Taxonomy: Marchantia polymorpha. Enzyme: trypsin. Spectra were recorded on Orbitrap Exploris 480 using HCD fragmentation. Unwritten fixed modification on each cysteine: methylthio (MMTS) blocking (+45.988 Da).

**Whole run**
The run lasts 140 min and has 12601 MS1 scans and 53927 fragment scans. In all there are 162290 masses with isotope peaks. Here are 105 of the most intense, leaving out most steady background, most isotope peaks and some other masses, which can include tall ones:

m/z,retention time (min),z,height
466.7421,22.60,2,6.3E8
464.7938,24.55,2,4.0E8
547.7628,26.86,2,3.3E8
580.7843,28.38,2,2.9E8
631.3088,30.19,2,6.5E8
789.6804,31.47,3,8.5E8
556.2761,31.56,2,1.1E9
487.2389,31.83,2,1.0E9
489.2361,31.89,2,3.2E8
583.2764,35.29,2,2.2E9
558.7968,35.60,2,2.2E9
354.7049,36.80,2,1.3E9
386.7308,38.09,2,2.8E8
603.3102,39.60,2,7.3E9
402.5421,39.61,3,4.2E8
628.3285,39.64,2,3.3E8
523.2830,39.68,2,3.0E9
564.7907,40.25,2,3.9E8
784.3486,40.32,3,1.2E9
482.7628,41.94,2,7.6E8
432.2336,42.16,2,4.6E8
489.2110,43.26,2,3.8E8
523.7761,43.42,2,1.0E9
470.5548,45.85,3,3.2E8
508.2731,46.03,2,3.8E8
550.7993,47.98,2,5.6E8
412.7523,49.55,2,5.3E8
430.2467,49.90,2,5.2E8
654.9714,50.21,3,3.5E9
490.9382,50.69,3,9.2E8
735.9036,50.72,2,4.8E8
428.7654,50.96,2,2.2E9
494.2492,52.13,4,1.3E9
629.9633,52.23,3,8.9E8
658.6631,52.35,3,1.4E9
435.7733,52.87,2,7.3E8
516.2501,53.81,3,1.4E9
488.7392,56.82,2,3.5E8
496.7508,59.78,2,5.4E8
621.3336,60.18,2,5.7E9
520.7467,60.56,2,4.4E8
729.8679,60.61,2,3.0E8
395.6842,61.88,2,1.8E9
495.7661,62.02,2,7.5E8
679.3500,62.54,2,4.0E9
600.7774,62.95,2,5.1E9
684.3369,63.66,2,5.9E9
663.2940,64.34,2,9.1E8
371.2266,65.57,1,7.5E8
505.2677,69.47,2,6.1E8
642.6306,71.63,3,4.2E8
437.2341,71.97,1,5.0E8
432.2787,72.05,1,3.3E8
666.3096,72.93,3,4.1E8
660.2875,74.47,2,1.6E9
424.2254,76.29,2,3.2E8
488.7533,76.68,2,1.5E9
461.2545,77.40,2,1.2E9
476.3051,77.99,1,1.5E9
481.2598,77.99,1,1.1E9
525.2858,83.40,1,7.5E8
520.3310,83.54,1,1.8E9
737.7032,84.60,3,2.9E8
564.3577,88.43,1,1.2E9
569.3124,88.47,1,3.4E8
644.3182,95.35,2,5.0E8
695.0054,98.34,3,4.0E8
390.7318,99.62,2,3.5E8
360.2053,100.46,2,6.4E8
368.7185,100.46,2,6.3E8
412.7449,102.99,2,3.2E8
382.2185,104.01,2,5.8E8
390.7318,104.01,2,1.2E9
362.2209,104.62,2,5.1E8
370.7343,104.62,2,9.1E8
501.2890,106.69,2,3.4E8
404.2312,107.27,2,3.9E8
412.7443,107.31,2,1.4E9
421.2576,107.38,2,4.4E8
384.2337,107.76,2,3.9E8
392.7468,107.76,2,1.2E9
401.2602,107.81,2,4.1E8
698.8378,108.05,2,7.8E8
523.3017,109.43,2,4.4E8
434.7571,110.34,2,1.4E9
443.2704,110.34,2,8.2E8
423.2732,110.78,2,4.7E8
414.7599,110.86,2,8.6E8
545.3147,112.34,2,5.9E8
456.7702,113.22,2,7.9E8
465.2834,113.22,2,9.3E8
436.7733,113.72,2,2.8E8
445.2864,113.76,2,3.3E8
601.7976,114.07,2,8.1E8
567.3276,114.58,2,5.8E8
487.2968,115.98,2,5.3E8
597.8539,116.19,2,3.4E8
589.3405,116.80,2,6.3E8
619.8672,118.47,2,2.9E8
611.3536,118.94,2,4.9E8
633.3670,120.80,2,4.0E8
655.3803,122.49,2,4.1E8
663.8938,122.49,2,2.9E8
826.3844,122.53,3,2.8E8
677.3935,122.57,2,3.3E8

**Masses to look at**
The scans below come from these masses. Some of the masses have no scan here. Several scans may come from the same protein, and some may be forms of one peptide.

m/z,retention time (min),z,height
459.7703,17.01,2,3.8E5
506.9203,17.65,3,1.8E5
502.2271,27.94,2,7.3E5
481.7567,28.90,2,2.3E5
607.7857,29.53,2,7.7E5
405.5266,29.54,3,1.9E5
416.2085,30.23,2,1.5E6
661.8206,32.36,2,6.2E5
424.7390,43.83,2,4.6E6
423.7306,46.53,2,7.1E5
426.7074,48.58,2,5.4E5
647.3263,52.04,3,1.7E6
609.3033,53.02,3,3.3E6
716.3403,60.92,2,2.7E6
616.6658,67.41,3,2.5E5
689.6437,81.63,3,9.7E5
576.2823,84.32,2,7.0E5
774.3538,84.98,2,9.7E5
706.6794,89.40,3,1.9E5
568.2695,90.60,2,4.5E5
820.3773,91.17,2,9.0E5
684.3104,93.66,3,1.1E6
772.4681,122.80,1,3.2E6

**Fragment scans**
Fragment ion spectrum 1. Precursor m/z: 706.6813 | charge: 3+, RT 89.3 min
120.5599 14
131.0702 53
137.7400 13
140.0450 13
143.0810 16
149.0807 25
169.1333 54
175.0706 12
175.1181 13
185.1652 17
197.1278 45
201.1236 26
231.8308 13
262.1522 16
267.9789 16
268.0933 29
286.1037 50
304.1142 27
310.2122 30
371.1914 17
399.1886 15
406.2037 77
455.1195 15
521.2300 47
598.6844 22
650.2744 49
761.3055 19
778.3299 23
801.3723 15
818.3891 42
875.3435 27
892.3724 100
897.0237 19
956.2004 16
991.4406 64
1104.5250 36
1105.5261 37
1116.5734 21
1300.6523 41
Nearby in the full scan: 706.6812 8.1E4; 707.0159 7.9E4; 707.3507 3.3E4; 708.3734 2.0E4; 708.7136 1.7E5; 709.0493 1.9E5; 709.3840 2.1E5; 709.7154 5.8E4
Annotation: 175.1181 -> y1+; 262.1522 -> y2+; 406.2037 -> y4+; 521.2300 -> y5+; 650.2744 -> y6+; 778.3299 -> y7+; 892.3724 -> y8+; 991.4406 -> y9+; 1104.5250 -> y10+; 1300.6523 -> y12+; 304.1142 -> b3+; 818.3891 -> b8+; 761.3055 -> y7-NH3+; 875.3435 -> y8-NH3+; 286.1037 -> b3-H2O+; 399.1886 -> b4-H2O+; 175.0706 -> a2+; 169.1333 -> internal-PV-CO; 197.1278 -> internal-PV; 201.1236 -> internal-LS; 310.2122 -> internal-LPV; 1105.5261 -> y10+ M+1
Leading candidate: DSTLSSNLPVIVNQEDGSSR (99%)
Source protein: Uncharacterized protein (AXG93_3037s1010, A0A176WL39)

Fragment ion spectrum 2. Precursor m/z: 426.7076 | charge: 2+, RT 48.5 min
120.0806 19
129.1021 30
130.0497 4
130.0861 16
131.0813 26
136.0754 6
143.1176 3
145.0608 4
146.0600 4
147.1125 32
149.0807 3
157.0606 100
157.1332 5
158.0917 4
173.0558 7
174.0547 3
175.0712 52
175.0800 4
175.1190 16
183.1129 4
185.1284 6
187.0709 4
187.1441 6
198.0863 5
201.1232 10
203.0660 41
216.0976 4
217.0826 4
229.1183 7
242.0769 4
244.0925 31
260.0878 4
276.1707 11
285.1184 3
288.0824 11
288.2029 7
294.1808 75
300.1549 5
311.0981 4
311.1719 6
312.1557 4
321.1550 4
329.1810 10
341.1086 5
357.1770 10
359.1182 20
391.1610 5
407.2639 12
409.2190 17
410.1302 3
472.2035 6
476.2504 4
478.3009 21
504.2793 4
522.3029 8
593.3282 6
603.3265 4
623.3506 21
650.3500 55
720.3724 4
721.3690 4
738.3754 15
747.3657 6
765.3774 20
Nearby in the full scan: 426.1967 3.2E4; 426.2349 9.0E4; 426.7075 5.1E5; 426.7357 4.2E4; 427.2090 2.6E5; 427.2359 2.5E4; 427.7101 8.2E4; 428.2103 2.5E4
Annotation: 147.1125 -> y1+; 294.1808 -> y2+; 407.2639 -> y3+; 478.3009 -> y4+; 593.3282 -> y5+; 650.3500 -> y6+; 765.3774 -> y7+; 203.0660 -> b2+; 260.0878 -> b3+; 129.1021 -> y1-H2O+; 130.0861 -> y1-NH3+; 276.1707 -> y2-H2O+; 747.3657 -> y7-H2O+; 242.0769 -> b3-H2O+; 175.0712 -> a2+; 145.0608 -> internal-DG-CO; 157.1332 -> internal-AI-CO; 173.0558 -> internal-DG; 185.1284 -> internal-AI; 187.0709 -> internal-DA; 244.0925 -> internal-GDA; 288.0824 -> internal-DGD; 300.1549 -> internal-DAI; 357.1770 -> internal-GDAI; 359.1182 -> internal-DGDA; 120.0806 -> imm F
Leading candidate: SDGDAIFK (99%)
Source protein: Tubby C-terminal domain-containing protein (AXG93_107s1010, A0A176WI07)

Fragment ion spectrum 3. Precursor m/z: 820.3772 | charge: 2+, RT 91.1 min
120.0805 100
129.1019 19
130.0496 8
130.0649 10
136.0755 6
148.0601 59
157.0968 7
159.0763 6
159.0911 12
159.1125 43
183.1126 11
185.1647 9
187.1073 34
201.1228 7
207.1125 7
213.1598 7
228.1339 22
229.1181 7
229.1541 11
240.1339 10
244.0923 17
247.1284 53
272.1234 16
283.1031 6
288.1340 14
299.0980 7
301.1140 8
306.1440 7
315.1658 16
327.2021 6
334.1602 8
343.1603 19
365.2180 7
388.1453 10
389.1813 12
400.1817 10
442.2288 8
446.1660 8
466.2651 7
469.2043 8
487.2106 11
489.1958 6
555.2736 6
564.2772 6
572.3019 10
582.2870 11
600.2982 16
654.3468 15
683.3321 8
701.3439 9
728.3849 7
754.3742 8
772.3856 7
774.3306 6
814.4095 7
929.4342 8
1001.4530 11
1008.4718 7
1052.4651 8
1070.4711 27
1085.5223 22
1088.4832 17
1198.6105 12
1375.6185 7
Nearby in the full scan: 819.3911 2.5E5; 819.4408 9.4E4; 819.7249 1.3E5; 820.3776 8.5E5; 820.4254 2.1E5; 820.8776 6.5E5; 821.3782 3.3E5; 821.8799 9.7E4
Annotation: 148.0601 -> y1+; 247.1284 -> y2+; 334.1602 -> y3+; 228.1339 -> b3+; 400.1817 -> b5+; 487.2106 -> b6+; 600.2982 -> b7+; 701.3439 -> b8+; 772.3856 -> b9+; 1001.4530 -> b11+; 1088.4832 -> b12+; 130.0496 -> y1-H2O+; 229.1181 -> y2-H2O+; 469.2043 -> b6-H2O+; 582.2870 -> b7-H2O+; 683.3321 -> b8-H2O+; 754.3742 -> b9-H2O+; 1070.4711 -> b12-H2O+; 1375.6185 -> b15-H2O+; 572.3019 -> a7+; 129.1019 -> internal-VG-CO; 157.0968 -> internal-VG; 159.0763 -> internal-AS; 159.1125 -> internal-SV-CO; 183.1126 -> internal-SI-H2O; 187.1073 -> internal-SV; 201.1228 -> internal-SI; 272.1234 -> internal-VGD; 288.1340 -> internal-SFA-H2O; 301.1140 -> internal-AND; 306.1440 -> internal-SFA; 343.1603 -> internal-AVGD; 388.1453 -> internal-ANDS; 120.0805 -> imm F
Leading candidate: GAVGDSITANDSFASVE (99%)
Source protein: Glycine cleavage system H protein (AXG93_1356s1060, A0A176WRY6)

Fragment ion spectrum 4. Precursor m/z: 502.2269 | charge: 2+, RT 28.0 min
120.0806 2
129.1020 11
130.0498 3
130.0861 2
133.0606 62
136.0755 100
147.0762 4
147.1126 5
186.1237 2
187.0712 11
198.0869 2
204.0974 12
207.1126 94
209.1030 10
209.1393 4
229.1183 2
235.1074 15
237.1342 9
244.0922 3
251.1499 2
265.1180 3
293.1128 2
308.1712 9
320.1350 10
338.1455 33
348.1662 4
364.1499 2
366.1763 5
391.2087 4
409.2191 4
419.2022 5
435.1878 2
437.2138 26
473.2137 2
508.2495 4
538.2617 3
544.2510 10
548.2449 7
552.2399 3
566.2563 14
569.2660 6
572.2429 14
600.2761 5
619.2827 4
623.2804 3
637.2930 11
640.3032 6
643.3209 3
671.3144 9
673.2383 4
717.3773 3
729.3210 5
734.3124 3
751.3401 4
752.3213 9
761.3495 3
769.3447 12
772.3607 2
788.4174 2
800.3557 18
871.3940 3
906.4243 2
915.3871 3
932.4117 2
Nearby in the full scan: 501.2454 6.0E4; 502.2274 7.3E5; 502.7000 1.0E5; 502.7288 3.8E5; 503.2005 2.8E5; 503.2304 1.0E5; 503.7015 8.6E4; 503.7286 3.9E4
Annotation: 133.0606 -> y1+; 204.0974 -> y2+; 569.2660 -> y5+; 640.3032 -> y6+; 769.3447 -> y7+; 932.4117 -> y8+; 235.1074 -> b2+; 364.1499 -> b3+; 435.1878 -> b4+; 572.2429 -> b5+; 671.3144 -> b6+; 800.3557 -> b7+; 871.3940 -> b8+; 187.0712 -> y2-NH3+; 552.2399 -> y5-NH3+; 623.2804 -> y6-NH3+; 751.3401 -> y7-H2O+; 752.3213 -> y7-NH3+; 915.3871 -> y8-NH3+; 207.1126 -> a2+; 544.2510 -> a5+; 643.3209 -> a6+; 772.3607 -> a7+; 209.1030 -> internal-AH; 209.1393 -> internal-HV-CO; 229.1183 -> internal-VE; 237.1342 -> internal-HV; 265.1180 -> internal-YE-CO; 293.1128 -> internal-YE; 308.1712 -> internal-AHV; 320.1350 -> internal-EAH-H2O; 338.1455 -> internal-EAH; 348.1662 -> internal-HVE-H2O; 366.1763 -> internal-HVE; 437.2138 -> internal-EAHV; 136.0755 -> imm Y
Leading candidate: AYEAHVEAN (99%)
Source protein: Glycine cleavage system H protein (AXG93_1356s1060, A0A176WRY6)

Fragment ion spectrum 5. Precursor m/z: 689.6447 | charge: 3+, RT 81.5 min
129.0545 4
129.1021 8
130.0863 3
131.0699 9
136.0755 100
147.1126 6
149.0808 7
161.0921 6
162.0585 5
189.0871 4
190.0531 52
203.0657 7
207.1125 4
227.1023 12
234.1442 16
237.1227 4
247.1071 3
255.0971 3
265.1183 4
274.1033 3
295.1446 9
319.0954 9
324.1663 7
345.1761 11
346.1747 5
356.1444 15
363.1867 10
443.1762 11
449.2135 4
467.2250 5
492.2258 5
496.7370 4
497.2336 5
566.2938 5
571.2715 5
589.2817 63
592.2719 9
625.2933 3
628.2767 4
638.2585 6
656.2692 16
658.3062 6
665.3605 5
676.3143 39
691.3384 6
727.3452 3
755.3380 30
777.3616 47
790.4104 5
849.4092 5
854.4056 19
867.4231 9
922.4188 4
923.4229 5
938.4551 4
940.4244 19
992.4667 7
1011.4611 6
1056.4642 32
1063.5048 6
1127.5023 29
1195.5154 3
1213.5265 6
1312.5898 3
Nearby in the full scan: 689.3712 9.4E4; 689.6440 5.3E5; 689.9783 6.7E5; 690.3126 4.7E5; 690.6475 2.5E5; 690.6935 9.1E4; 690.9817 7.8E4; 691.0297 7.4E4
Annotation: 147.1126 -> y1+; 234.1442 -> y2+; 363.1867 -> y3+; 492.2258 -> y4+; 589.2817 -> y5+; 295.1446 -> y5++; 676.3143 -> y6+; 777.3616 -> y7+; 940.4244 -> y8+; 1011.4611 -> y9+; 1213.5265 -> y11+; 1312.5898 -> y12+; 190.0531 -> b1+; 319.0954 -> b2+; 656.2692 -> b5+; 755.3380 -> b6+; 854.4056 -> b7+; 1056.4642 -> b9+; 1127.5023 -> b10+; 129.1021 -> y1-H2O+; 130.0863 -> y1-NH3+; 345.1761 -> y3-H2O+; 571.2715 -> y5-H2O+; 658.3062 -> y6-H2O+; 922.4188 -> y8-H2O+; 497.2336 -> y9-H2O++; 1195.5154 -> y11-H2O+; 255.0971 -> b2-CH4SO+; 592.2719 -> b5-CH4SO+; 638.2585 -> b5-H2O+; 691.3384 -> b6-CH4SO+; 790.4104 -> b7-CH4SO+; 923.4229 -> b8-H2O+; 992.4667 -> b9-CH4SO+; 1063.5048 -> b10-CH4SO+; 162.0585 -> a1+; 628.2767 -> a5+; 727.3452 -> a6+; 161.0921 -> internal-TS-CO; 189.0871 -> internal-TS; 203.0657 -> internal-SD; 227.1023 -> internal-PE; 237.1227 -> internal-YT-CO; 247.1071 -> internal-YT-H2O; 265.1183 -> internal-YT; 274.1033 -> internal-SDA; 324.1663 -> internal-SHV; 356.1444 -> internal-PEE; 443.1762 -> internal-SPEE; 467.2250 -> internal-ELSH; 136.0755 -> imm Y
Leading candidate: (+42.01)-M(+15.99)ELSHVVSDAYTSPEESK (99%)
Source protein: Tubby C-terminal domain-containing protein (AXG93_107s1010, A0A176WI07)

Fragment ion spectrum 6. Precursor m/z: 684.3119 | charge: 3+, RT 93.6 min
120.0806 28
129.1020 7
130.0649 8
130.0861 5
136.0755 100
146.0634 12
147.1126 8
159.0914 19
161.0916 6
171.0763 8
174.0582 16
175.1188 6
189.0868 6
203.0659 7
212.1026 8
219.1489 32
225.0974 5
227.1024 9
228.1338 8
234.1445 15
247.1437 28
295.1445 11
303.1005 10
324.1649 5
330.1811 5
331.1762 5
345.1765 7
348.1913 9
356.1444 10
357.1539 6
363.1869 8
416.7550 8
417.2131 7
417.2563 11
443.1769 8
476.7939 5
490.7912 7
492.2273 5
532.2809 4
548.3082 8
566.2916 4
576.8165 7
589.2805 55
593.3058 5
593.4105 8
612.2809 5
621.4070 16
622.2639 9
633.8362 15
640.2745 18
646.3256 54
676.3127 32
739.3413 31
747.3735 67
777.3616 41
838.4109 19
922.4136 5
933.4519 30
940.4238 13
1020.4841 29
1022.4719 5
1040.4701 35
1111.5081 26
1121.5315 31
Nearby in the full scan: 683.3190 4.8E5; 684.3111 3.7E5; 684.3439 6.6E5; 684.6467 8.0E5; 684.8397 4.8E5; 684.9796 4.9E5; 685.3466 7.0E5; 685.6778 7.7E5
Compared with scan 5, the neutral mass is about 16.00 Da lighter. The peaks in common include scan 5's y2+, y3+, y4+, y5+, y5++, y6+, y7+ and y8+. Shifted by that mass: scan 5's b1+ to 174.0582, b2+ to 303.1005, b5+ to 640.2745, b6+ to 739.3413, b7+ to 838.4109.
Annotation: 147.1126 -> y1+; 234.1445 -> y2+; 363.1869 -> y3+; 492.2273 -> y4+; 589.2805 -> y5+; 295.1445 -> y5++; 676.3127 -> y6+; 777.3616 -> y7+; 940.4238 -> y8+; 174.0582 -> b1+; 303.1005 -> b2+; 640.2745 -> b5+; 739.3413 -> b6+; 838.4109 -> b7+; 1040.4701 -> b9+; 1111.5081 -> b10+; 129.1020 -> y1-H2O+; 130.0861 -> y1-NH3+; 345.1765 -> y3-H2O+; 922.4136 -> y8-H2O+; 622.2639 -> b5-H2O+; 146.0634 -> a1+; 612.2809 -> a5+; 161.0916 -> internal-TS-CO; 171.0763 -> internal-TS-H2O; 189.0868 -> internal-TS; 203.0659 -> internal-SD; 225.0974 -> internal-SH; 227.1024 -> internal-PE; 324.1649 -> internal-SHV; 356.1444 -> internal-PEE; 443.1769 -> internal-SPEE; 136.0755 -> imm Y
Leading candidate: (+42.01)-MELSHVVSDAYTSPEESK (99%)
Source protein: Tubby C-terminal domain-containing protein (AXG93_107s1010, A0A176WI07)

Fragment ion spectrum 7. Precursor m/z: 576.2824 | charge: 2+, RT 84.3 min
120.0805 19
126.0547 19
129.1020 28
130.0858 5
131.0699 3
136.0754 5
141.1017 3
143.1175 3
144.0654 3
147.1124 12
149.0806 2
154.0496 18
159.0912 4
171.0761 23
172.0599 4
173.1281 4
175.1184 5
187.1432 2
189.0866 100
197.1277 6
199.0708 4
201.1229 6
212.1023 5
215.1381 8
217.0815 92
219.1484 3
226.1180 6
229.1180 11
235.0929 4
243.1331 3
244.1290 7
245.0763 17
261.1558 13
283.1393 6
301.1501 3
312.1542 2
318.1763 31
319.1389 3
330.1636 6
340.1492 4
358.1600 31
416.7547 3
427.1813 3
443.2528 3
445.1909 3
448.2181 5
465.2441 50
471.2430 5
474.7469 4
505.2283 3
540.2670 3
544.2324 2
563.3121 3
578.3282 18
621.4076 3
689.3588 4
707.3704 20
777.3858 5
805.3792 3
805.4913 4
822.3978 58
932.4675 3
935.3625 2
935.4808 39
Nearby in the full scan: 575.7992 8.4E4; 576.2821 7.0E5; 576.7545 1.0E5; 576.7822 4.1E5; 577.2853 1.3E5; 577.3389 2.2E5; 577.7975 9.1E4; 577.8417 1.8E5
Annotation: 147.1124 -> y1+; 261.1558 -> y2+; 318.1763 -> y3+; 465.2441 -> y4+; 578.3282 -> y5+; 707.3704 -> y6+; 822.3978 -> y7+; 935.4808 -> y8+; 217.0815 -> b2+; 330.1636 -> b3+; 445.1909 -> b4+; 129.1020 -> y1-H2O+; 130.0858 -> y1-NH3+; 244.1290 -> y2-NH3+; 301.1501 -> y3-NH3+; 448.2181 -> y4-NH3+; 689.3588 -> y6-H2O+; 199.0708 -> b2-H2O+; 312.1542 -> b3-H2O+; 427.1813 -> b4-H2O+; 189.0866 -> a2+; 201.1229 -> internal-ID-CO; 215.1381 -> internal-EI-CO; 229.1180 -> internal-ID; 243.1331 -> internal-EI; 245.0763 -> internal-DE; 319.1389 -> internal-FGN; 340.1492 -> internal-EID-H2O; 358.1600 -> internal-EID; 471.2430 -> internal-IDEI; 505.2283 -> internal-DEIF; 120.0805 -> imm F
Leading candidate: SEIDEIFGNK (99%)
Source protein: Uncharacterized protein (AXG93_3817s1060, A0A176W0E5)

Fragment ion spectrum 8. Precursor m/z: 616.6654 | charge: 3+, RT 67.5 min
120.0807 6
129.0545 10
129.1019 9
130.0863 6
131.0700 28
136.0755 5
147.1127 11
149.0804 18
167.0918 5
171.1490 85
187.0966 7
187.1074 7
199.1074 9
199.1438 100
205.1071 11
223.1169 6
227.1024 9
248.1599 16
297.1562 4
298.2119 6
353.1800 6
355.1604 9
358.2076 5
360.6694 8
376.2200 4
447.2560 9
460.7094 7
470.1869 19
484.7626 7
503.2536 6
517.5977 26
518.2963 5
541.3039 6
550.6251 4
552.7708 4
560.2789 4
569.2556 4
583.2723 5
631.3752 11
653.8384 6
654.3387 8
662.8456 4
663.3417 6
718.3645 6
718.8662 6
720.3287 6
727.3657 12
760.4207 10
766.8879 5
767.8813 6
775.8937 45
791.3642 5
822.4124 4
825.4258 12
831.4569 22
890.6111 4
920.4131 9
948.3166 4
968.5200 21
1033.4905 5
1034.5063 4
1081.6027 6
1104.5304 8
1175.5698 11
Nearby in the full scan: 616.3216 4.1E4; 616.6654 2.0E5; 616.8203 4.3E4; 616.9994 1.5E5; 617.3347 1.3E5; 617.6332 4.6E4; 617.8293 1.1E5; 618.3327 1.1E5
Annotation: 147.1127 -> y1+; 248.1599 -> y2+; 376.2200 -> y3+; 447.2560 -> y4+; 518.2963 -> y5+; 631.3752 -> y6+; 760.4207 -> y7+; 831.4569 -> y8+; 968.5200 -> y9+; 484.7626 -> y9++; 1081.6027 -> y10+; 541.3039 -> y10++; 662.8456 -> y12++; 727.3657 -> y13++; 775.8937 -> y14++; 517.5977 -> y14+++; 825.4258 -> y15++; 550.6251 -> y15+++; 199.1438 -> b2+; 298.2119 -> b3+; 129.1019 -> y1-H2O+; 130.0863 -> y1-NH3+; 358.2076 -> y3-H2O+; 653.8384 -> y12-H2O++; 654.3387 -> y12-NH3++; 718.3645 -> y13-H2O++; 766.8879 -> y14-H2O++; 171.1490 -> a2+; 199.1074 -> internal-PE-CO; 227.1024 -> internal-PE; 355.1604 -> internal-PEQ; 470.1869 -> internal-PEQD; 583.2723 -> internal-PEQDL; 720.3287 -> internal-PEQDLH; 663.3417 -> y12++ M+1; 718.8662 -> y13-H2O++ M+1
Leading candidate: VVVPEQDLHAELAAQTK (99%)
Source protein: Uncharacterized protein (AXG93_3817s1060, A0A176W0E5)

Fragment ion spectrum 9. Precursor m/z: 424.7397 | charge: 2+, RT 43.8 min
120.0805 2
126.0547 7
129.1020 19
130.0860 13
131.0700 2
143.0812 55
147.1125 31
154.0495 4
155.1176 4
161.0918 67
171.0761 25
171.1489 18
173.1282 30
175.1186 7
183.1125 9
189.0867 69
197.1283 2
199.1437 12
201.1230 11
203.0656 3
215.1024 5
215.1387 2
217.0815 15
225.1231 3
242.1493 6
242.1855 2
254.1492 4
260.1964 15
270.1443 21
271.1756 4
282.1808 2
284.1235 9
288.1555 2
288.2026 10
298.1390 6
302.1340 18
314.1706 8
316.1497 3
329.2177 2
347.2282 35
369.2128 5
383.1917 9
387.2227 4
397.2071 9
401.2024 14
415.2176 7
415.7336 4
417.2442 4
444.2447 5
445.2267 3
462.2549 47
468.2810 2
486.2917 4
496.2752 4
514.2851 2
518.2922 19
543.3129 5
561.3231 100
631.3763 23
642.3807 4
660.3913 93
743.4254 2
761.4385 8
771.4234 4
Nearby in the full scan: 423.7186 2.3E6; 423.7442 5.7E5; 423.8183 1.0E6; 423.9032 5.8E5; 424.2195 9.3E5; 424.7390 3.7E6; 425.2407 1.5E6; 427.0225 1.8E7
Annotation: 147.1125 -> y1+; 260.1964 -> y2+; 347.2282 -> y3+; 462.2549 -> y4+; 561.3231 -> y5+; 660.3913 -> y6+; 761.4385 -> y7+; 189.0867 -> b2+; 288.1555 -> b3+; 387.2227 -> b4+; 129.1020 -> y1-H2O+; 130.0860 -> y1-NH3+; 242.1855 -> y2-H2O+; 329.2177 -> y3-H2O+; 444.2447 -> y4-H2O+; 445.2267 -> y4-NH3+; 543.3129 -> y5-H2O+; 642.3807 -> y6-H2O+; 743.4254 -> y7-H2O+; 171.0761 -> b2-H2O+; 270.1443 -> b3-H2O+; 369.2128 -> b4-H2O+; 161.0918 -> a2+; 415.7336 -> precursor-H2O++; 171.1489 -> internal-VV-CO; 173.1282 -> internal-TV-CO; 183.1125 -> internal-TV-H2O; 199.1437 -> internal-VV; 201.1230 -> internal-TV; 203.0656 -> internal-DS; 215.1024 -> internal-VD; 284.1235 -> internal-VDS-H2O; 298.1390 -> internal-DSL-H2O; 302.1340 -> internal-VDS; 314.1706 -> internal-VVD; 316.1497 -> internal-DSL; 401.2024 -> internal-VVDS; 415.2176 -> internal-TVVD
Leading candidate: STVVDSLK (99%)
Source protein: Glycine cleavage system H protein (AXG93_1356s1060, A0A176WRY6)

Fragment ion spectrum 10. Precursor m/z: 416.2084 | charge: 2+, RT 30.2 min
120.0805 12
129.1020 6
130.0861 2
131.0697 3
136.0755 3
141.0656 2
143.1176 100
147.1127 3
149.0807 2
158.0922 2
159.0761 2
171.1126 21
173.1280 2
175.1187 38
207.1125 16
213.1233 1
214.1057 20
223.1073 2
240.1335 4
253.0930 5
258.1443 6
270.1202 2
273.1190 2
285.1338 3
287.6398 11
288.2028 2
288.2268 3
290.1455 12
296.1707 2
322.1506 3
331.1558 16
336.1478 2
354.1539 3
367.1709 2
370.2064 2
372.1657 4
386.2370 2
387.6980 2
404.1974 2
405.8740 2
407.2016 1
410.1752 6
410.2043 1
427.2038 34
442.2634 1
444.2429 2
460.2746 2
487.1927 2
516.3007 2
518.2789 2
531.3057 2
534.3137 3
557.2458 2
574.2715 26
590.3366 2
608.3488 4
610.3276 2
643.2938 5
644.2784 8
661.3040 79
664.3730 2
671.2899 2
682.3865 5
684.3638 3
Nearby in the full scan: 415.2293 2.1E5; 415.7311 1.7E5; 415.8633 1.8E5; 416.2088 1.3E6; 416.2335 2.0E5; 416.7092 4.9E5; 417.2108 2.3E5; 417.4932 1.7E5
Annotation: 175.1187 -> y1+; 290.1455 -> y2+; 427.2038 -> y3+; 574.2715 -> y4+; 287.6398 -> y4++; 661.3040 -> y5+; 331.1558 -> y5++; 387.6980 -> y6++; 171.1126 -> b2+; 258.1443 -> b3+; 158.0922 -> y1-NH3+; 273.1190 -> y2-NH3+; 410.1752 -> y3-NH3+; 557.2458 -> y4-NH3+; 643.2938 -> y5-H2O+; 644.2784 -> y5-NH3+; 322.1506 -> y5-H2O++; 240.1335 -> b3-H2O+; 143.1176 -> a2+; 407.2016 -> precursor-H2O++; 253.0930 -> internal-HD; 285.1338 -> internal-FH; 354.1539 -> internal-SFH-H2O; 372.1657 -> internal-SFH; 487.1927 -> internal-SFHD; 120.0805 -> imm F
Leading candidate: GLSFHDR (99%)
Source protein: Tubby C-terminal domain-containing protein (AXG93_107s1010, A0A176WI07)

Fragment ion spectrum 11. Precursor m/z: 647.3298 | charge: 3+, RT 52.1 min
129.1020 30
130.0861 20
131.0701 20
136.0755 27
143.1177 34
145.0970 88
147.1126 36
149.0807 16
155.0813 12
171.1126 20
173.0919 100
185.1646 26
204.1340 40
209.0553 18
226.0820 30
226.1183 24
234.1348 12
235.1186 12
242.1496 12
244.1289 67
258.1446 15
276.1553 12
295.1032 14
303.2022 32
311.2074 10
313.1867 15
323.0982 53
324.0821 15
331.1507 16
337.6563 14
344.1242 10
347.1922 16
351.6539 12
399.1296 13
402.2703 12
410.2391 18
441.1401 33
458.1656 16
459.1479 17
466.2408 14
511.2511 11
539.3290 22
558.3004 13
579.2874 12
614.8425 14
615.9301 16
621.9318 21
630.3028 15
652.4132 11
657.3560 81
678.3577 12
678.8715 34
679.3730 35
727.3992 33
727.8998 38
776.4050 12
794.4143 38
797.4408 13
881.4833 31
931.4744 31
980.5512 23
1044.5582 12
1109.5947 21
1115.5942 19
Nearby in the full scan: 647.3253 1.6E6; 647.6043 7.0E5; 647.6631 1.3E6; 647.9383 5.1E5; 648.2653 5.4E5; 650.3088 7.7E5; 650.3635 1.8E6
Annotation: 147.1126 -> y1+; 204.1340 -> y2+; 303.2022 -> y3+; 402.2703 -> y4+; 539.3290 -> y5+; 652.4132 -> y6+; 881.4833 -> y8+; 980.5512 -> y9+; 1109.5947 -> y10+; 173.0919 -> b2+; 244.1289 -> b3+; 129.1020 -> y1-H2O+; 130.0861 -> y1-NH3+; 155.0813 -> b2-H2O+; 226.1183 -> b3-H2O+; 145.0970 -> a2+; 242.1496 -> internal-AAV
Leading candidate: TAAVESSGQEVNDIHVVGK (99%)
Source protein: Uncharacterized protein (AXG93_3817s1060, A0A176W0E5)

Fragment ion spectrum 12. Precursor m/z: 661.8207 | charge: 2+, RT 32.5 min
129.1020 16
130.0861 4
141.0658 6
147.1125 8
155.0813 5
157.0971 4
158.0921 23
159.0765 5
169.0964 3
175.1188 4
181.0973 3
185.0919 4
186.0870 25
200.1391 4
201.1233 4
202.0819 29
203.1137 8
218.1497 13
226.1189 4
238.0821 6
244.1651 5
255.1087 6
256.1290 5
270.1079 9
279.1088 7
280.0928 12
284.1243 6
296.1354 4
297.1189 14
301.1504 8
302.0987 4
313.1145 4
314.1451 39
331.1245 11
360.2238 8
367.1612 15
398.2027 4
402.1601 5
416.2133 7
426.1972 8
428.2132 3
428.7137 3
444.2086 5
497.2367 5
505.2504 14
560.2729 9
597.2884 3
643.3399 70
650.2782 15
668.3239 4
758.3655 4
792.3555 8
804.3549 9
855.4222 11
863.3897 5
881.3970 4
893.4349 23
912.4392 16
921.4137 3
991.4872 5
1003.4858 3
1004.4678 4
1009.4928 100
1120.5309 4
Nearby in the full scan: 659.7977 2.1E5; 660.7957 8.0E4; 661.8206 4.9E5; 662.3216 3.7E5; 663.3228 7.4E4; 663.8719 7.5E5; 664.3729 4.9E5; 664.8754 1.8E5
Annotation: 147.1125 -> y1+; 218.1497 -> y2+; 360.2238 -> y4+; 643.3399 -> y7+; 758.3655 -> y8+; 855.4222 -> y9+; 428.2132 -> y9++; 912.4392 -> y10+; 1009.4928 -> y11+; 505.2504 -> y11++; 186.0870 -> b2+; 314.1451 -> b3+; 129.1020 -> y1-H2O+; 130.0861 -> y1-NH3+; 200.1391 -> y2-H2O+; 201.1233 -> y2-NH3+; 991.4872 -> y11-H2O+; 1120.5309 -> y12-NH3+; 560.2729 -> y12-H2O++; 296.1354 -> b3-H2O+; 297.1189 -> b3-NH3+; 158.0921 -> a2+; 155.0813 -> internal-PG; 169.0964 -> internal-PA; 226.1189 -> internal-QP; 270.1079 -> internal-GPD; 284.1243 -> internal-DPA; 367.1612 -> internal-PGPD; 426.1972 -> internal-PADAA; 497.2367 -> internal-PADAAA; 428.7137 -> y9++ M+1
Leading candidate: NAQPGPDPADAAAK (99%)
Source protein: Transmembrane protein 135 N-terminal domain-containing protein (AXG93_4461s1160, A0A176WPV3)

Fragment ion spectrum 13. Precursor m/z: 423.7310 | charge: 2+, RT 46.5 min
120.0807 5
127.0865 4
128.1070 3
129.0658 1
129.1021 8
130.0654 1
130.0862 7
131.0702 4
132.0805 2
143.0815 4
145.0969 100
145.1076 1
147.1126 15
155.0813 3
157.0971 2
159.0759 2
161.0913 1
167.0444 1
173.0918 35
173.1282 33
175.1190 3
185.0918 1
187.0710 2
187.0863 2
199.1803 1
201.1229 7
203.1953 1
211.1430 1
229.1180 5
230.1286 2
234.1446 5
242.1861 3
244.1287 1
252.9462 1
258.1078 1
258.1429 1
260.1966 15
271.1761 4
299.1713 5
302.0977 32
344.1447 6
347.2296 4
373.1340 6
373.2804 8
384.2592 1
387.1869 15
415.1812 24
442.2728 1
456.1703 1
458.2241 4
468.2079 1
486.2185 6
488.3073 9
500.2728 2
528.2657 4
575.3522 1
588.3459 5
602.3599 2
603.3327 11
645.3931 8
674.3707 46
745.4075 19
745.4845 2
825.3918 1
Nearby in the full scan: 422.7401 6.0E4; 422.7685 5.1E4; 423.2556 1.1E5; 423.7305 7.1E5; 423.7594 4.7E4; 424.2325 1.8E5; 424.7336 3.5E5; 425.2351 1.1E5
Annotation: 147.1126 -> y1+; 260.1966 -> y2+; 373.2804 -> y3+; 488.3073 -> y4+; 603.3327 -> y5+; 674.3707 -> y6+; 745.4075 -> y7+; 173.0918 -> b2+; 244.1287 -> b3+; 129.1021 -> y1-H2O+; 130.0862 -> y1-NH3+; 242.1861 -> y2-H2O+; 155.0813 -> b2-H2O+; 456.1703 -> b5-H2O+; 145.0969 -> a2+; 143.0815 -> internal-AA; 159.0759 -> internal-AD-CO; 187.0710 -> internal-AD; 201.1229 -> internal-DL-CO; 229.1180 -> internal-DL; 258.1078 -> internal-AAD; 302.0977 -> internal-ADD; 344.1447 -> internal-DDL; 373.1340 -> internal-AADD; 415.1812 -> internal-ADDL
Leading candidate: TAADDLIK (99%)
Source protein: Sugar phosphate transporter domain-containing protein (AXG93_698s1230, A0A176VER3)

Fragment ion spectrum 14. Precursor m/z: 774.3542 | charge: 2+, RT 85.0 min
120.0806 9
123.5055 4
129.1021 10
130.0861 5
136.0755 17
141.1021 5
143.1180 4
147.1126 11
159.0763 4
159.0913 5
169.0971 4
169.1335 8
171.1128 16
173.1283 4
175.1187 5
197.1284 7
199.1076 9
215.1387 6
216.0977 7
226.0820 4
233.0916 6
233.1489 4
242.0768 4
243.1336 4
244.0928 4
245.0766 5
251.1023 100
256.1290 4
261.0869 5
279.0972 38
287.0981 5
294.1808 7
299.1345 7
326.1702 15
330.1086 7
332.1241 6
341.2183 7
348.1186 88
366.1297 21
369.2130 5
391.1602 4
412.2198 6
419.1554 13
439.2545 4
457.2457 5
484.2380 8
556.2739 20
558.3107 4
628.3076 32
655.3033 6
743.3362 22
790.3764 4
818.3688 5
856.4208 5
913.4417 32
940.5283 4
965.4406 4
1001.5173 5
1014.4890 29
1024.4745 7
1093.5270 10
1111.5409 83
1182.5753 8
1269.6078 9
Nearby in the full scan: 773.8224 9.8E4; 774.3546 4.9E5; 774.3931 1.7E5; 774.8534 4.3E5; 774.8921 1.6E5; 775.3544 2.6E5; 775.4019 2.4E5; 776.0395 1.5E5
Annotation: 147.1126 -> y1+; 294.1808 -> y2+; 457.2457 -> y3+; 628.3076 -> y5+; 743.3362 -> y6+; 856.4208 -> y7+; 913.4417 -> y8+; 1014.4890 -> y9+; 1111.5409 -> y10+; 556.2739 -> y10++; 1182.5753 -> y11+; 1269.6078 -> y12+; 279.0972 -> b2+; 366.1297 -> b3+; 129.1021 -> y1-H2O+; 130.0861 -> y1-NH3+; 1093.5270 -> y10-H2O+; 261.0869 -> b2-H2O+; 348.1186 -> b3-H2O+; 419.1554 -> b4-H2O+; 251.1023 -> a2+; 141.1021 -> internal-AP-CO; 143.1180 -> internal-GI-CO; 159.0763 -> internal-SA; 169.0971 -> internal-AP; 171.1128 -> internal-GI; 199.1076 -> internal-PT; 256.1290 -> internal-SAP; 287.0981 -> internal-DGN; 369.2130 -> internal-PTGI; 484.2380 -> internal-PTGID; 120.0806 -> imm F; 136.0755 -> imm Y
Leading candidate: DYSAPTGIDGNYFK (99%)
Source protein: Germin-like protein (Mp_5g00710, A0AAF6BDJ2)

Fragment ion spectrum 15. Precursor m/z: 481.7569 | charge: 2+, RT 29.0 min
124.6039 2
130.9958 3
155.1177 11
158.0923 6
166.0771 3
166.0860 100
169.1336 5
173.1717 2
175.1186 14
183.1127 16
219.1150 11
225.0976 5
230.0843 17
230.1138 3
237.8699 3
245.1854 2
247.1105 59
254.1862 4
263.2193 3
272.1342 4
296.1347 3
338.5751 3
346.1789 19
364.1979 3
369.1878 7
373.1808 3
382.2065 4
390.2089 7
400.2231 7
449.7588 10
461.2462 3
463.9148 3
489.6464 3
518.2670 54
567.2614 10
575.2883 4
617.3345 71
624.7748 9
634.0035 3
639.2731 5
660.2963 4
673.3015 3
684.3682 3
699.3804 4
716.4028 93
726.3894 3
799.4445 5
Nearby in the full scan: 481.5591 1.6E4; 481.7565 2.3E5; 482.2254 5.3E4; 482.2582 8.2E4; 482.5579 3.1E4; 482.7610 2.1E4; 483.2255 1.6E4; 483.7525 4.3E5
Annotation: 175.1186 -> y1+; 390.2089 -> y3+; 461.2462 -> y4+; 518.2670 -> y5+; 617.3345 -> y6+; 716.4028 -> y7+; 247.1105 -> b2+; 346.1789 -> b3+; 158.0923 -> y1-NH3+; 272.1342 -> y2-NH3+; 373.1808 -> y3-NH3+; 699.3804 -> y7-NH3+; 799.4445 -> y8-CH4SO+; 183.1127 -> b2-CH4SO+; 219.1150 -> a2+; 449.7588 -> precursor-CH4SO++; 230.1138 -> internal-GAT
Leading candidate: VM(+15.99)VVGATNR (99%)
Source protein: AAA+ ATPase domain-containing protein (AXG93_1783s1130, A0A176VC03)

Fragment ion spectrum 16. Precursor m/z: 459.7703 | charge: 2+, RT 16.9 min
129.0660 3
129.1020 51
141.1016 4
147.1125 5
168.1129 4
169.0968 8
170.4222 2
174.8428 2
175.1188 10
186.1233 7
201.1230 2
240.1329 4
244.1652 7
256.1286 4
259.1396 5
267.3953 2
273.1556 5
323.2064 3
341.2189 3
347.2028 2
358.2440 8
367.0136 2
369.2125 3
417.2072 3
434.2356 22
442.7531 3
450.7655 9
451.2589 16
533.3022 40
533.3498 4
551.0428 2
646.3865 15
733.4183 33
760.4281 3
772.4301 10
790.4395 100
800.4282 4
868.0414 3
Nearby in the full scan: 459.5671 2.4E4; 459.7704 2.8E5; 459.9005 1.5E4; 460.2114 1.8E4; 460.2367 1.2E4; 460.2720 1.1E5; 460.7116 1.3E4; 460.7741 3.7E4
Annotation: 175.1188 -> y1+; 347.2028 -> y3+; 434.2356 -> y4+; 533.3022 -> y5+; 646.3865 -> y6+; 733.4183 -> y7+; 790.4395 -> y8+; 186.1233 -> b2+; 273.1556 -> b3+; 259.1396 -> y2-NH3+; 417.2072 -> y4-NH3+; 772.4301 -> y8-H2O+; 168.1129 -> b2-H2O+; 169.0968 -> b2-NH3+; 256.1286 -> b3-NH3+; 369.2125 -> b4-NH3+; 450.7655 -> precursor-H2O++; 451.2589 -> precursor-NH3++; 201.1230 -> internal-SI
Leading candidate: KGSIVSATR (99%)
Source protein: Uncharacterized protein (AXG93_3817s1060, A0A176W0E5)

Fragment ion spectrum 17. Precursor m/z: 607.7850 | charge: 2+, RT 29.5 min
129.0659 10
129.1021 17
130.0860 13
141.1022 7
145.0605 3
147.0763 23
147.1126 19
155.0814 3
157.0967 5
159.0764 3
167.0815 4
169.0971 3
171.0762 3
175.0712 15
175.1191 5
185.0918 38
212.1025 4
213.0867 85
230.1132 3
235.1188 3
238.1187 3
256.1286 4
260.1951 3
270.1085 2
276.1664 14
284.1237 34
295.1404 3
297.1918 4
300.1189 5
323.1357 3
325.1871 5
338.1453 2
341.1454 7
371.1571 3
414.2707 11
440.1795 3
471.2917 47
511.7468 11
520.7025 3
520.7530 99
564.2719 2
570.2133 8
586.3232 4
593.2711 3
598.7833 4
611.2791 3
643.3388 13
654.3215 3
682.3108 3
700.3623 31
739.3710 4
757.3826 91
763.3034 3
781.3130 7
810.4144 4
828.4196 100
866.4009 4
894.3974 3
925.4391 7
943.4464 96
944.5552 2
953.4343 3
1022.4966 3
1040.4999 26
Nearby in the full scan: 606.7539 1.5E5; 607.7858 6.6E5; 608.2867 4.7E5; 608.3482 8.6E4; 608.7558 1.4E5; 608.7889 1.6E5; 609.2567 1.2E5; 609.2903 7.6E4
Annotation: 147.1126 -> y1+; 260.1951 -> y2+; 414.2707 -> y4+; 471.2917 -> y5+; 586.3232 -> y6+; 643.3388 -> y7+; 700.3623 -> y8+; 757.3826 -> y9+; 828.4196 -> y10+; 943.4464 -> y11+; 1040.4999 -> y12+; 520.7530 -> y12++; 564.2719 -> y13++; 175.0712 -> b2+; 129.1021 -> y1-H2O+; 130.0860 -> y1-NH3+; 739.3710 -> y9-H2O+; 810.4144 -> y10-H2O+; 925.4391 -> y11-H2O+; 1022.4966 -> y12-H2O+; 511.7468 -> y12-H2O++; 440.1795 -> b5-H2O+; 147.0763 -> a2+; 598.7833 -> precursor-H2O++; 129.0659 -> internal-AG; 155.0814 -> internal-GP; 157.0967 -> internal-SP-CO; 167.0815 -> internal-SP-H2O; 185.0918 -> internal-SP; 212.1025 -> internal-GPG; 213.0867 -> internal-PD; 270.1085 -> internal-DGP; 284.1237 -> internal-PDA; 300.1189 -> internal-SPD; 325.1871 -> internal-GPGI; 341.1454 -> internal-PDAG; 371.1571 -> internal-SPDA
Leading candidate: SSPDAGGGDGPGIK (99%)
Source protein: Uncharacterized protein (AXG93_3037s1010, A0A176WL39)

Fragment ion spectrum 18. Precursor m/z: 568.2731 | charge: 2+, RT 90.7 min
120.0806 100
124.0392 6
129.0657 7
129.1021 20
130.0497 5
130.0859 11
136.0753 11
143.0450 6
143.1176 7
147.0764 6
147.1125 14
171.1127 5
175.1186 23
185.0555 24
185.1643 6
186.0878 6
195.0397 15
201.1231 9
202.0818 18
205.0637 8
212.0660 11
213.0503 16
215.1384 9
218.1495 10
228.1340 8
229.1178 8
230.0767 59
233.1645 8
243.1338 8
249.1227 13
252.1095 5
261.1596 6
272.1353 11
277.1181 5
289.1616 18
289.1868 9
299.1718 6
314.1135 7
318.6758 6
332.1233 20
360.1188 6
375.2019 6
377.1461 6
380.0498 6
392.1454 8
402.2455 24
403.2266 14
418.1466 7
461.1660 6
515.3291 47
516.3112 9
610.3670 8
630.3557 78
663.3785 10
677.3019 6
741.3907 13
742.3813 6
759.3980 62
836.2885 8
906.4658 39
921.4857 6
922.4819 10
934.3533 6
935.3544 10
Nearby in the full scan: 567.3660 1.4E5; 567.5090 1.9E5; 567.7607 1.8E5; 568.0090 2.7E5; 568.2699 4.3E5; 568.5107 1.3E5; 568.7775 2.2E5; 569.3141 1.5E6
Annotation: 175.1186 -> y1+; 289.1616 -> y2+; 402.2455 -> y3+; 515.3291 -> y4+; 630.3557 -> y5+; 759.3980 -> y6+; 906.4658 -> y7+; 230.0767 -> b2+; 377.1461 -> b3+; 272.1353 -> y2-NH3+; 741.3907 -> y6-H2O+; 212.0660 -> b2-H2O+; 213.0503 -> b2-NH3+; 360.1188 -> b3-NH3+; 202.0818 -> a2+; 201.1231 -> internal-DL-CO; 228.1340 -> internal-LN; 229.1178 -> internal-DL; 249.1227 -> internal-FE-CO; 277.1181 -> internal-FE; 392.1454 -> internal-FED; 120.0806 -> imm F
Leading candidate: DNFEDLLNR (99%)
Source protein: Sugar phosphate transporter domain-containing protein (AXG93_698s1230, A0A176VER3)

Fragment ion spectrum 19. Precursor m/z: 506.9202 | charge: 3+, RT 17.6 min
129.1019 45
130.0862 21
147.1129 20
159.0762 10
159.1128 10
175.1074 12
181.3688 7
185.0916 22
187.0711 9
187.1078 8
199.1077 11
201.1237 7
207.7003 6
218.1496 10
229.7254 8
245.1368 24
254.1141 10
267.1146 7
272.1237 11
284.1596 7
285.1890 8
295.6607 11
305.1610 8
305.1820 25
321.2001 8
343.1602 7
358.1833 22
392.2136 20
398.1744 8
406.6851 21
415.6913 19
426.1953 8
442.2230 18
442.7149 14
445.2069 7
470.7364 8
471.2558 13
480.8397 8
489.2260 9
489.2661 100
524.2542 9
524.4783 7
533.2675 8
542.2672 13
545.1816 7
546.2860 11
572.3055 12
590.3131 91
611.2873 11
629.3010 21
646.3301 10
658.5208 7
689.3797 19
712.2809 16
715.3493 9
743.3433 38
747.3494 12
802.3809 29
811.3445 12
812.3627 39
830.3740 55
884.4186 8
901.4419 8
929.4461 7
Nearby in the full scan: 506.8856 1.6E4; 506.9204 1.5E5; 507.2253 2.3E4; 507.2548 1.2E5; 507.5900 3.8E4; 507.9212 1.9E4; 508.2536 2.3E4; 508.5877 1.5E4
Annotation: 147.1129 -> y1+; 218.1496 -> y2+; 305.1820 -> y3+; 392.2136 -> y4+; 489.2661 -> y5+; 245.1368 -> y5++; 590.3131 -> y6+; 295.6607 -> y6++; 689.3797 -> y7+; 358.1833 -> b3+; 542.2672 -> b5+; 629.3010 -> b6+; 743.3433 -> b7+; 830.3740 -> b8+; 415.6913 -> b8++; 929.4461 -> b9+; 129.1019 -> y1-H2O+; 130.0862 -> y1-NH3+; 201.1237 -> y2-NH3+; 471.2558 -> y5-H2O+; 572.3055 -> y6-H2O+; 524.2542 -> b5-H2O+; 611.2873 -> b6-H2O+; 812.3627 -> b8-H2O+; 406.6851 -> b8-H2O++; 715.3493 -> a7+; 802.3809 -> a8+; 901.4419 -> a9+; 159.0762 -> internal-SA; 159.1128 -> internal-SV-CO; 185.0916 -> internal-PS; 187.1078 -> internal-SV; 199.1077 -> internal-TP; 254.1141 -> internal-PSS-H2O; 272.1237 -> internal-PSS; 343.1602 -> internal-PSSA
Leading candidate: SNRPSSNSVTPSSAK (99%)
Source protein: Uncharacterized protein (AXG93_3817s1060, A0A176W0E5)

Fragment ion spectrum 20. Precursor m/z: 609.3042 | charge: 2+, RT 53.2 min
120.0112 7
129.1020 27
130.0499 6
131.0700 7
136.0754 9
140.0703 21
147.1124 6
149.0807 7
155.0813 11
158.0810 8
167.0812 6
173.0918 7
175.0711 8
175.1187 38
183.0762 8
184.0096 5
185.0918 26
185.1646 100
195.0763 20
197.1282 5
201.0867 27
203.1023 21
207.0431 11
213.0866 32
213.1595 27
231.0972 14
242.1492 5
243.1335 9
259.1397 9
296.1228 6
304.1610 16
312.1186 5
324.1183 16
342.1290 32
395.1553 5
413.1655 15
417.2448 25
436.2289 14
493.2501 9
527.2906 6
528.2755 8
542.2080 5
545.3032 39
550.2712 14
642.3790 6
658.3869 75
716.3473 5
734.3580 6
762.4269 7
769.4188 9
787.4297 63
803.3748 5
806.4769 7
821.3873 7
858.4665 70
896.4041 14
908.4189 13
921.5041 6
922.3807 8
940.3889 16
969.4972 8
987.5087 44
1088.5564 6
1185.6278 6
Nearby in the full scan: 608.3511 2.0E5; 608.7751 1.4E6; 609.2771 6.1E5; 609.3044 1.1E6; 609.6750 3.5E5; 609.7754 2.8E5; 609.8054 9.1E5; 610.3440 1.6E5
Annotation: 175.1187 -> y1+; 304.1610 -> y2+; 417.2448 -> y3+; 545.3032 -> y4+; 658.3869 -> y5+; 787.4297 -> y6+; 858.4665 -> y7+; 987.5087 -> y8+; 1088.5564 -> y9+; 231.0972 -> b2+; 527.2906 -> y4-H2O+; 528.2755 -> y4-NH3+; 769.4188 -> y6-H2O+; 969.4972 -> y8-H2O+; 213.0866 -> b2-H2O+; 342.1290 -> b3-H2O+; 413.1655 -> b4-H2O+; 542.2080 -> b5-H2O+; 203.1023 -> a2+; 173.0918 -> internal-EA-CO; 183.0762 -> internal-EA-H2O; 201.0867 -> internal-EA; 242.1492 -> internal-LQ; 243.1335 -> internal-EL
Leading candidate: ETEAELQLER (99%)
Source protein: AAA+ ATPase domain-containing protein (AXG93_1783s1130, A0A176VC03)

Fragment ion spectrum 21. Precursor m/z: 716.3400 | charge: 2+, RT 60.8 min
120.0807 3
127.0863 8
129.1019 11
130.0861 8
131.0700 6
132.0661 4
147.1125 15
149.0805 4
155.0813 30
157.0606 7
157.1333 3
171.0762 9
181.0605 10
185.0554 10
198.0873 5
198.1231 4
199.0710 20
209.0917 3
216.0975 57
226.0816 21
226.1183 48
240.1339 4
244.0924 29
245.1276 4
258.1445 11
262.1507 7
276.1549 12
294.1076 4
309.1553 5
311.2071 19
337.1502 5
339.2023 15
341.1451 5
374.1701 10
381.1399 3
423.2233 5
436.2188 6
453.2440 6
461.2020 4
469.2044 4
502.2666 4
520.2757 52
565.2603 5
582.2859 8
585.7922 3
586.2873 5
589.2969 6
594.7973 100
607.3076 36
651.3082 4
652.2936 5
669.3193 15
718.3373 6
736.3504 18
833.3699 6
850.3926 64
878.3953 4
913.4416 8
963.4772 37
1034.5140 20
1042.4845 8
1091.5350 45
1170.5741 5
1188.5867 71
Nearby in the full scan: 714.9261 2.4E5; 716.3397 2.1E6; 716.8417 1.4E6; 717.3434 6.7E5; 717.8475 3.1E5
Annotation: 147.1125 -> y1+; 276.1549 -> y2+; 423.2233 -> y3+; 520.2757 -> y4+; 607.3076 -> y5+; 736.3504 -> y6+; 850.3926 -> y7+; 963.4772 -> y8+; 1034.5140 -> y9+; 1091.5350 -> y10+; 1188.5867 -> y11+; 594.7973 -> y11++; 244.0924 -> b2+; 341.1451 -> b3+; 469.2044 -> b5+; 582.2859 -> b6+; 129.1019 -> y1-H2O+; 130.0861 -> y1-NH3+; 258.1445 -> y2-H2O+; 502.2666 -> y4-H2O+; 589.2969 -> y5-H2O+; 718.3373 -> y6-H2O+; 833.3699 -> y7-NH3+; 1170.5741 -> y11-H2O+; 585.7922 -> y11-H2O++; 586.2873 -> y11-NH3++; 226.0816 -> b2-H2O+; 381.1399 -> b4-NH3+; 565.2603 -> b6-NH3+; 216.0975 -> a2+; 127.0863 -> internal-PG-CO; 155.0813 -> internal-PG; 226.1183 -> internal-PGA; 245.1276 -> internal-PF; 339.2023 -> internal-PGAI; 374.1701 -> internal-PFE; 453.2440 -> internal-PGAIN; 461.2020 -> internal-ESPF; 120.0807 -> imm F
Leading candidate: NEPGAINESPFEK (99%)
Source protein: Glycine cleavage system H protein (AXG93_1356s1060, A0A176WRY6)

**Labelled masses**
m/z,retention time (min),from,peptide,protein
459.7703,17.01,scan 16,KGSIVSATR,Uncharacterized protein (A0A176W0E5)
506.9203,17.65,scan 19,SNRPSSNSVTPSSAK,Uncharacterized protein (A0A176W0E5)
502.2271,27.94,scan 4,AYEAHVEAN,Glycine cleavage system H protein (A0A176WRY6)
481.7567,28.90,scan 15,VM(+15.99)VVGATNR,AAA+ ATPase domain-containing protein (A0A176VC03)
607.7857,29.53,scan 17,SSPDAGGGDGPGIK,Uncharacterized protein (A0A176WL39)
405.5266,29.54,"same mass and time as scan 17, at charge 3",SSPDAGGGDGPGIK,Uncharacterized protein (A0A176WL39)
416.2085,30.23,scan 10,GLSFHDR,Tubby C-terminal domain-containing protein (A0A176WI07)
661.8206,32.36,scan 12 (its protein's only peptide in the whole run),NAQPGPDPADAAAK,Transmembrane protein 135 N-terminal domain-containing protein (A0A176WPV3) (rests on one peptide)
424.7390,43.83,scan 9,STVVDSLK,Glycine cleavage system H protein (A0A176WRY6)
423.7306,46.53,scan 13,TAADDLIK,Sugar phosphate transporter domain-containing protein (A0A176VER3)
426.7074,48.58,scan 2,SDGDAIFK,Tubby C-terminal domain-containing protein (A0A176WI07)
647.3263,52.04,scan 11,TAAVESSGQEVNDIHVVGK,Uncharacterized protein (A0A176W0E5)
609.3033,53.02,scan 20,ETEAELQLER,AAA+ ATPase domain-containing protein (A0A176VC03)
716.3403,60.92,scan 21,NEPGAINESPFEK,Glycine cleavage system H protein (A0A176WRY6)
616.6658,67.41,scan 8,VVVPEQDLHAELAAQTK,Uncharacterized protein (A0A176W0E5)
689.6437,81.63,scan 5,(+42.01)-M(+15.99)ELSHVVSDAYTSPEESK,Tubby C-terminal domain-containing protein (A0A176WI07)
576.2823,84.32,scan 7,SEIDEIFGNK,Uncharacterized protein (A0A176W0E5)
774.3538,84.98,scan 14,DYSAPTGIDGNYFK,Germin-like protein (A0AAF6BDJ2)
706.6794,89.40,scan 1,DSTLSSNLPVIVNQEDGSSR,Uncharacterized protein (A0A176WL39)
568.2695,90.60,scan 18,DNFEDLLNR,Sugar phosphate transporter domain-containing protein (A0A176VER3)
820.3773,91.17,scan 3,GAVGDSITANDSFASVE,Glycine cleavage system H protein (A0A176WRY6)
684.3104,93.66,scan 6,(+42.01)-MELSHVVSDAYTSPEESK,Tubby C-terminal domain-containing protein (A0A176WI07)
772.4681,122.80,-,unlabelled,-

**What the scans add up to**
- Scans 1 and 17: 2 peptides of Uncharacterized protein (AXG93_3037s1010, A0A176WL39). These scans cover residues 597-616 and 782-795 of its 1090 residues.
- Scans 2, 5, 6 and 10: 3 peptides of Tubby C-terminal domain-containing protein (AXG93_107s1010, A0A176WI07). These scans cover residues 133-150, 170-177 and 206-212 of its 334 residues.
- Scans 3, 4, 9 and 21: 4 peptides of Glycine cleavage system H protein (AXG93_1356s1060, A0A176WRY6). These scans cover residues 36-43, 80-96, 121-133 and 155-163 of its 165 residues.
- Scans 7, 8, 11, 16 and 19: 5 peptides of Uncharacterized protein (AXG93_3817s1060, A0A176W0E5). These scans cover residues 10-18, 38-56, 60-69, 73-89 and 108-122 of its 186 residues.
- Scans 13 and 18: 2 peptides of Sugar phosphate transporter domain-containing protein (AXG93_698s1230, A0A176VER3). These scans cover residues 172-180 and 192-199 of its 640 residues.
- Scans 15 and 20: 2 peptides of AAA+ ATPase domain-containing protein (AXG93_1783s1130, A0A176VC03). These scans cover residues 127-136 and 504-512 of its 898 residues.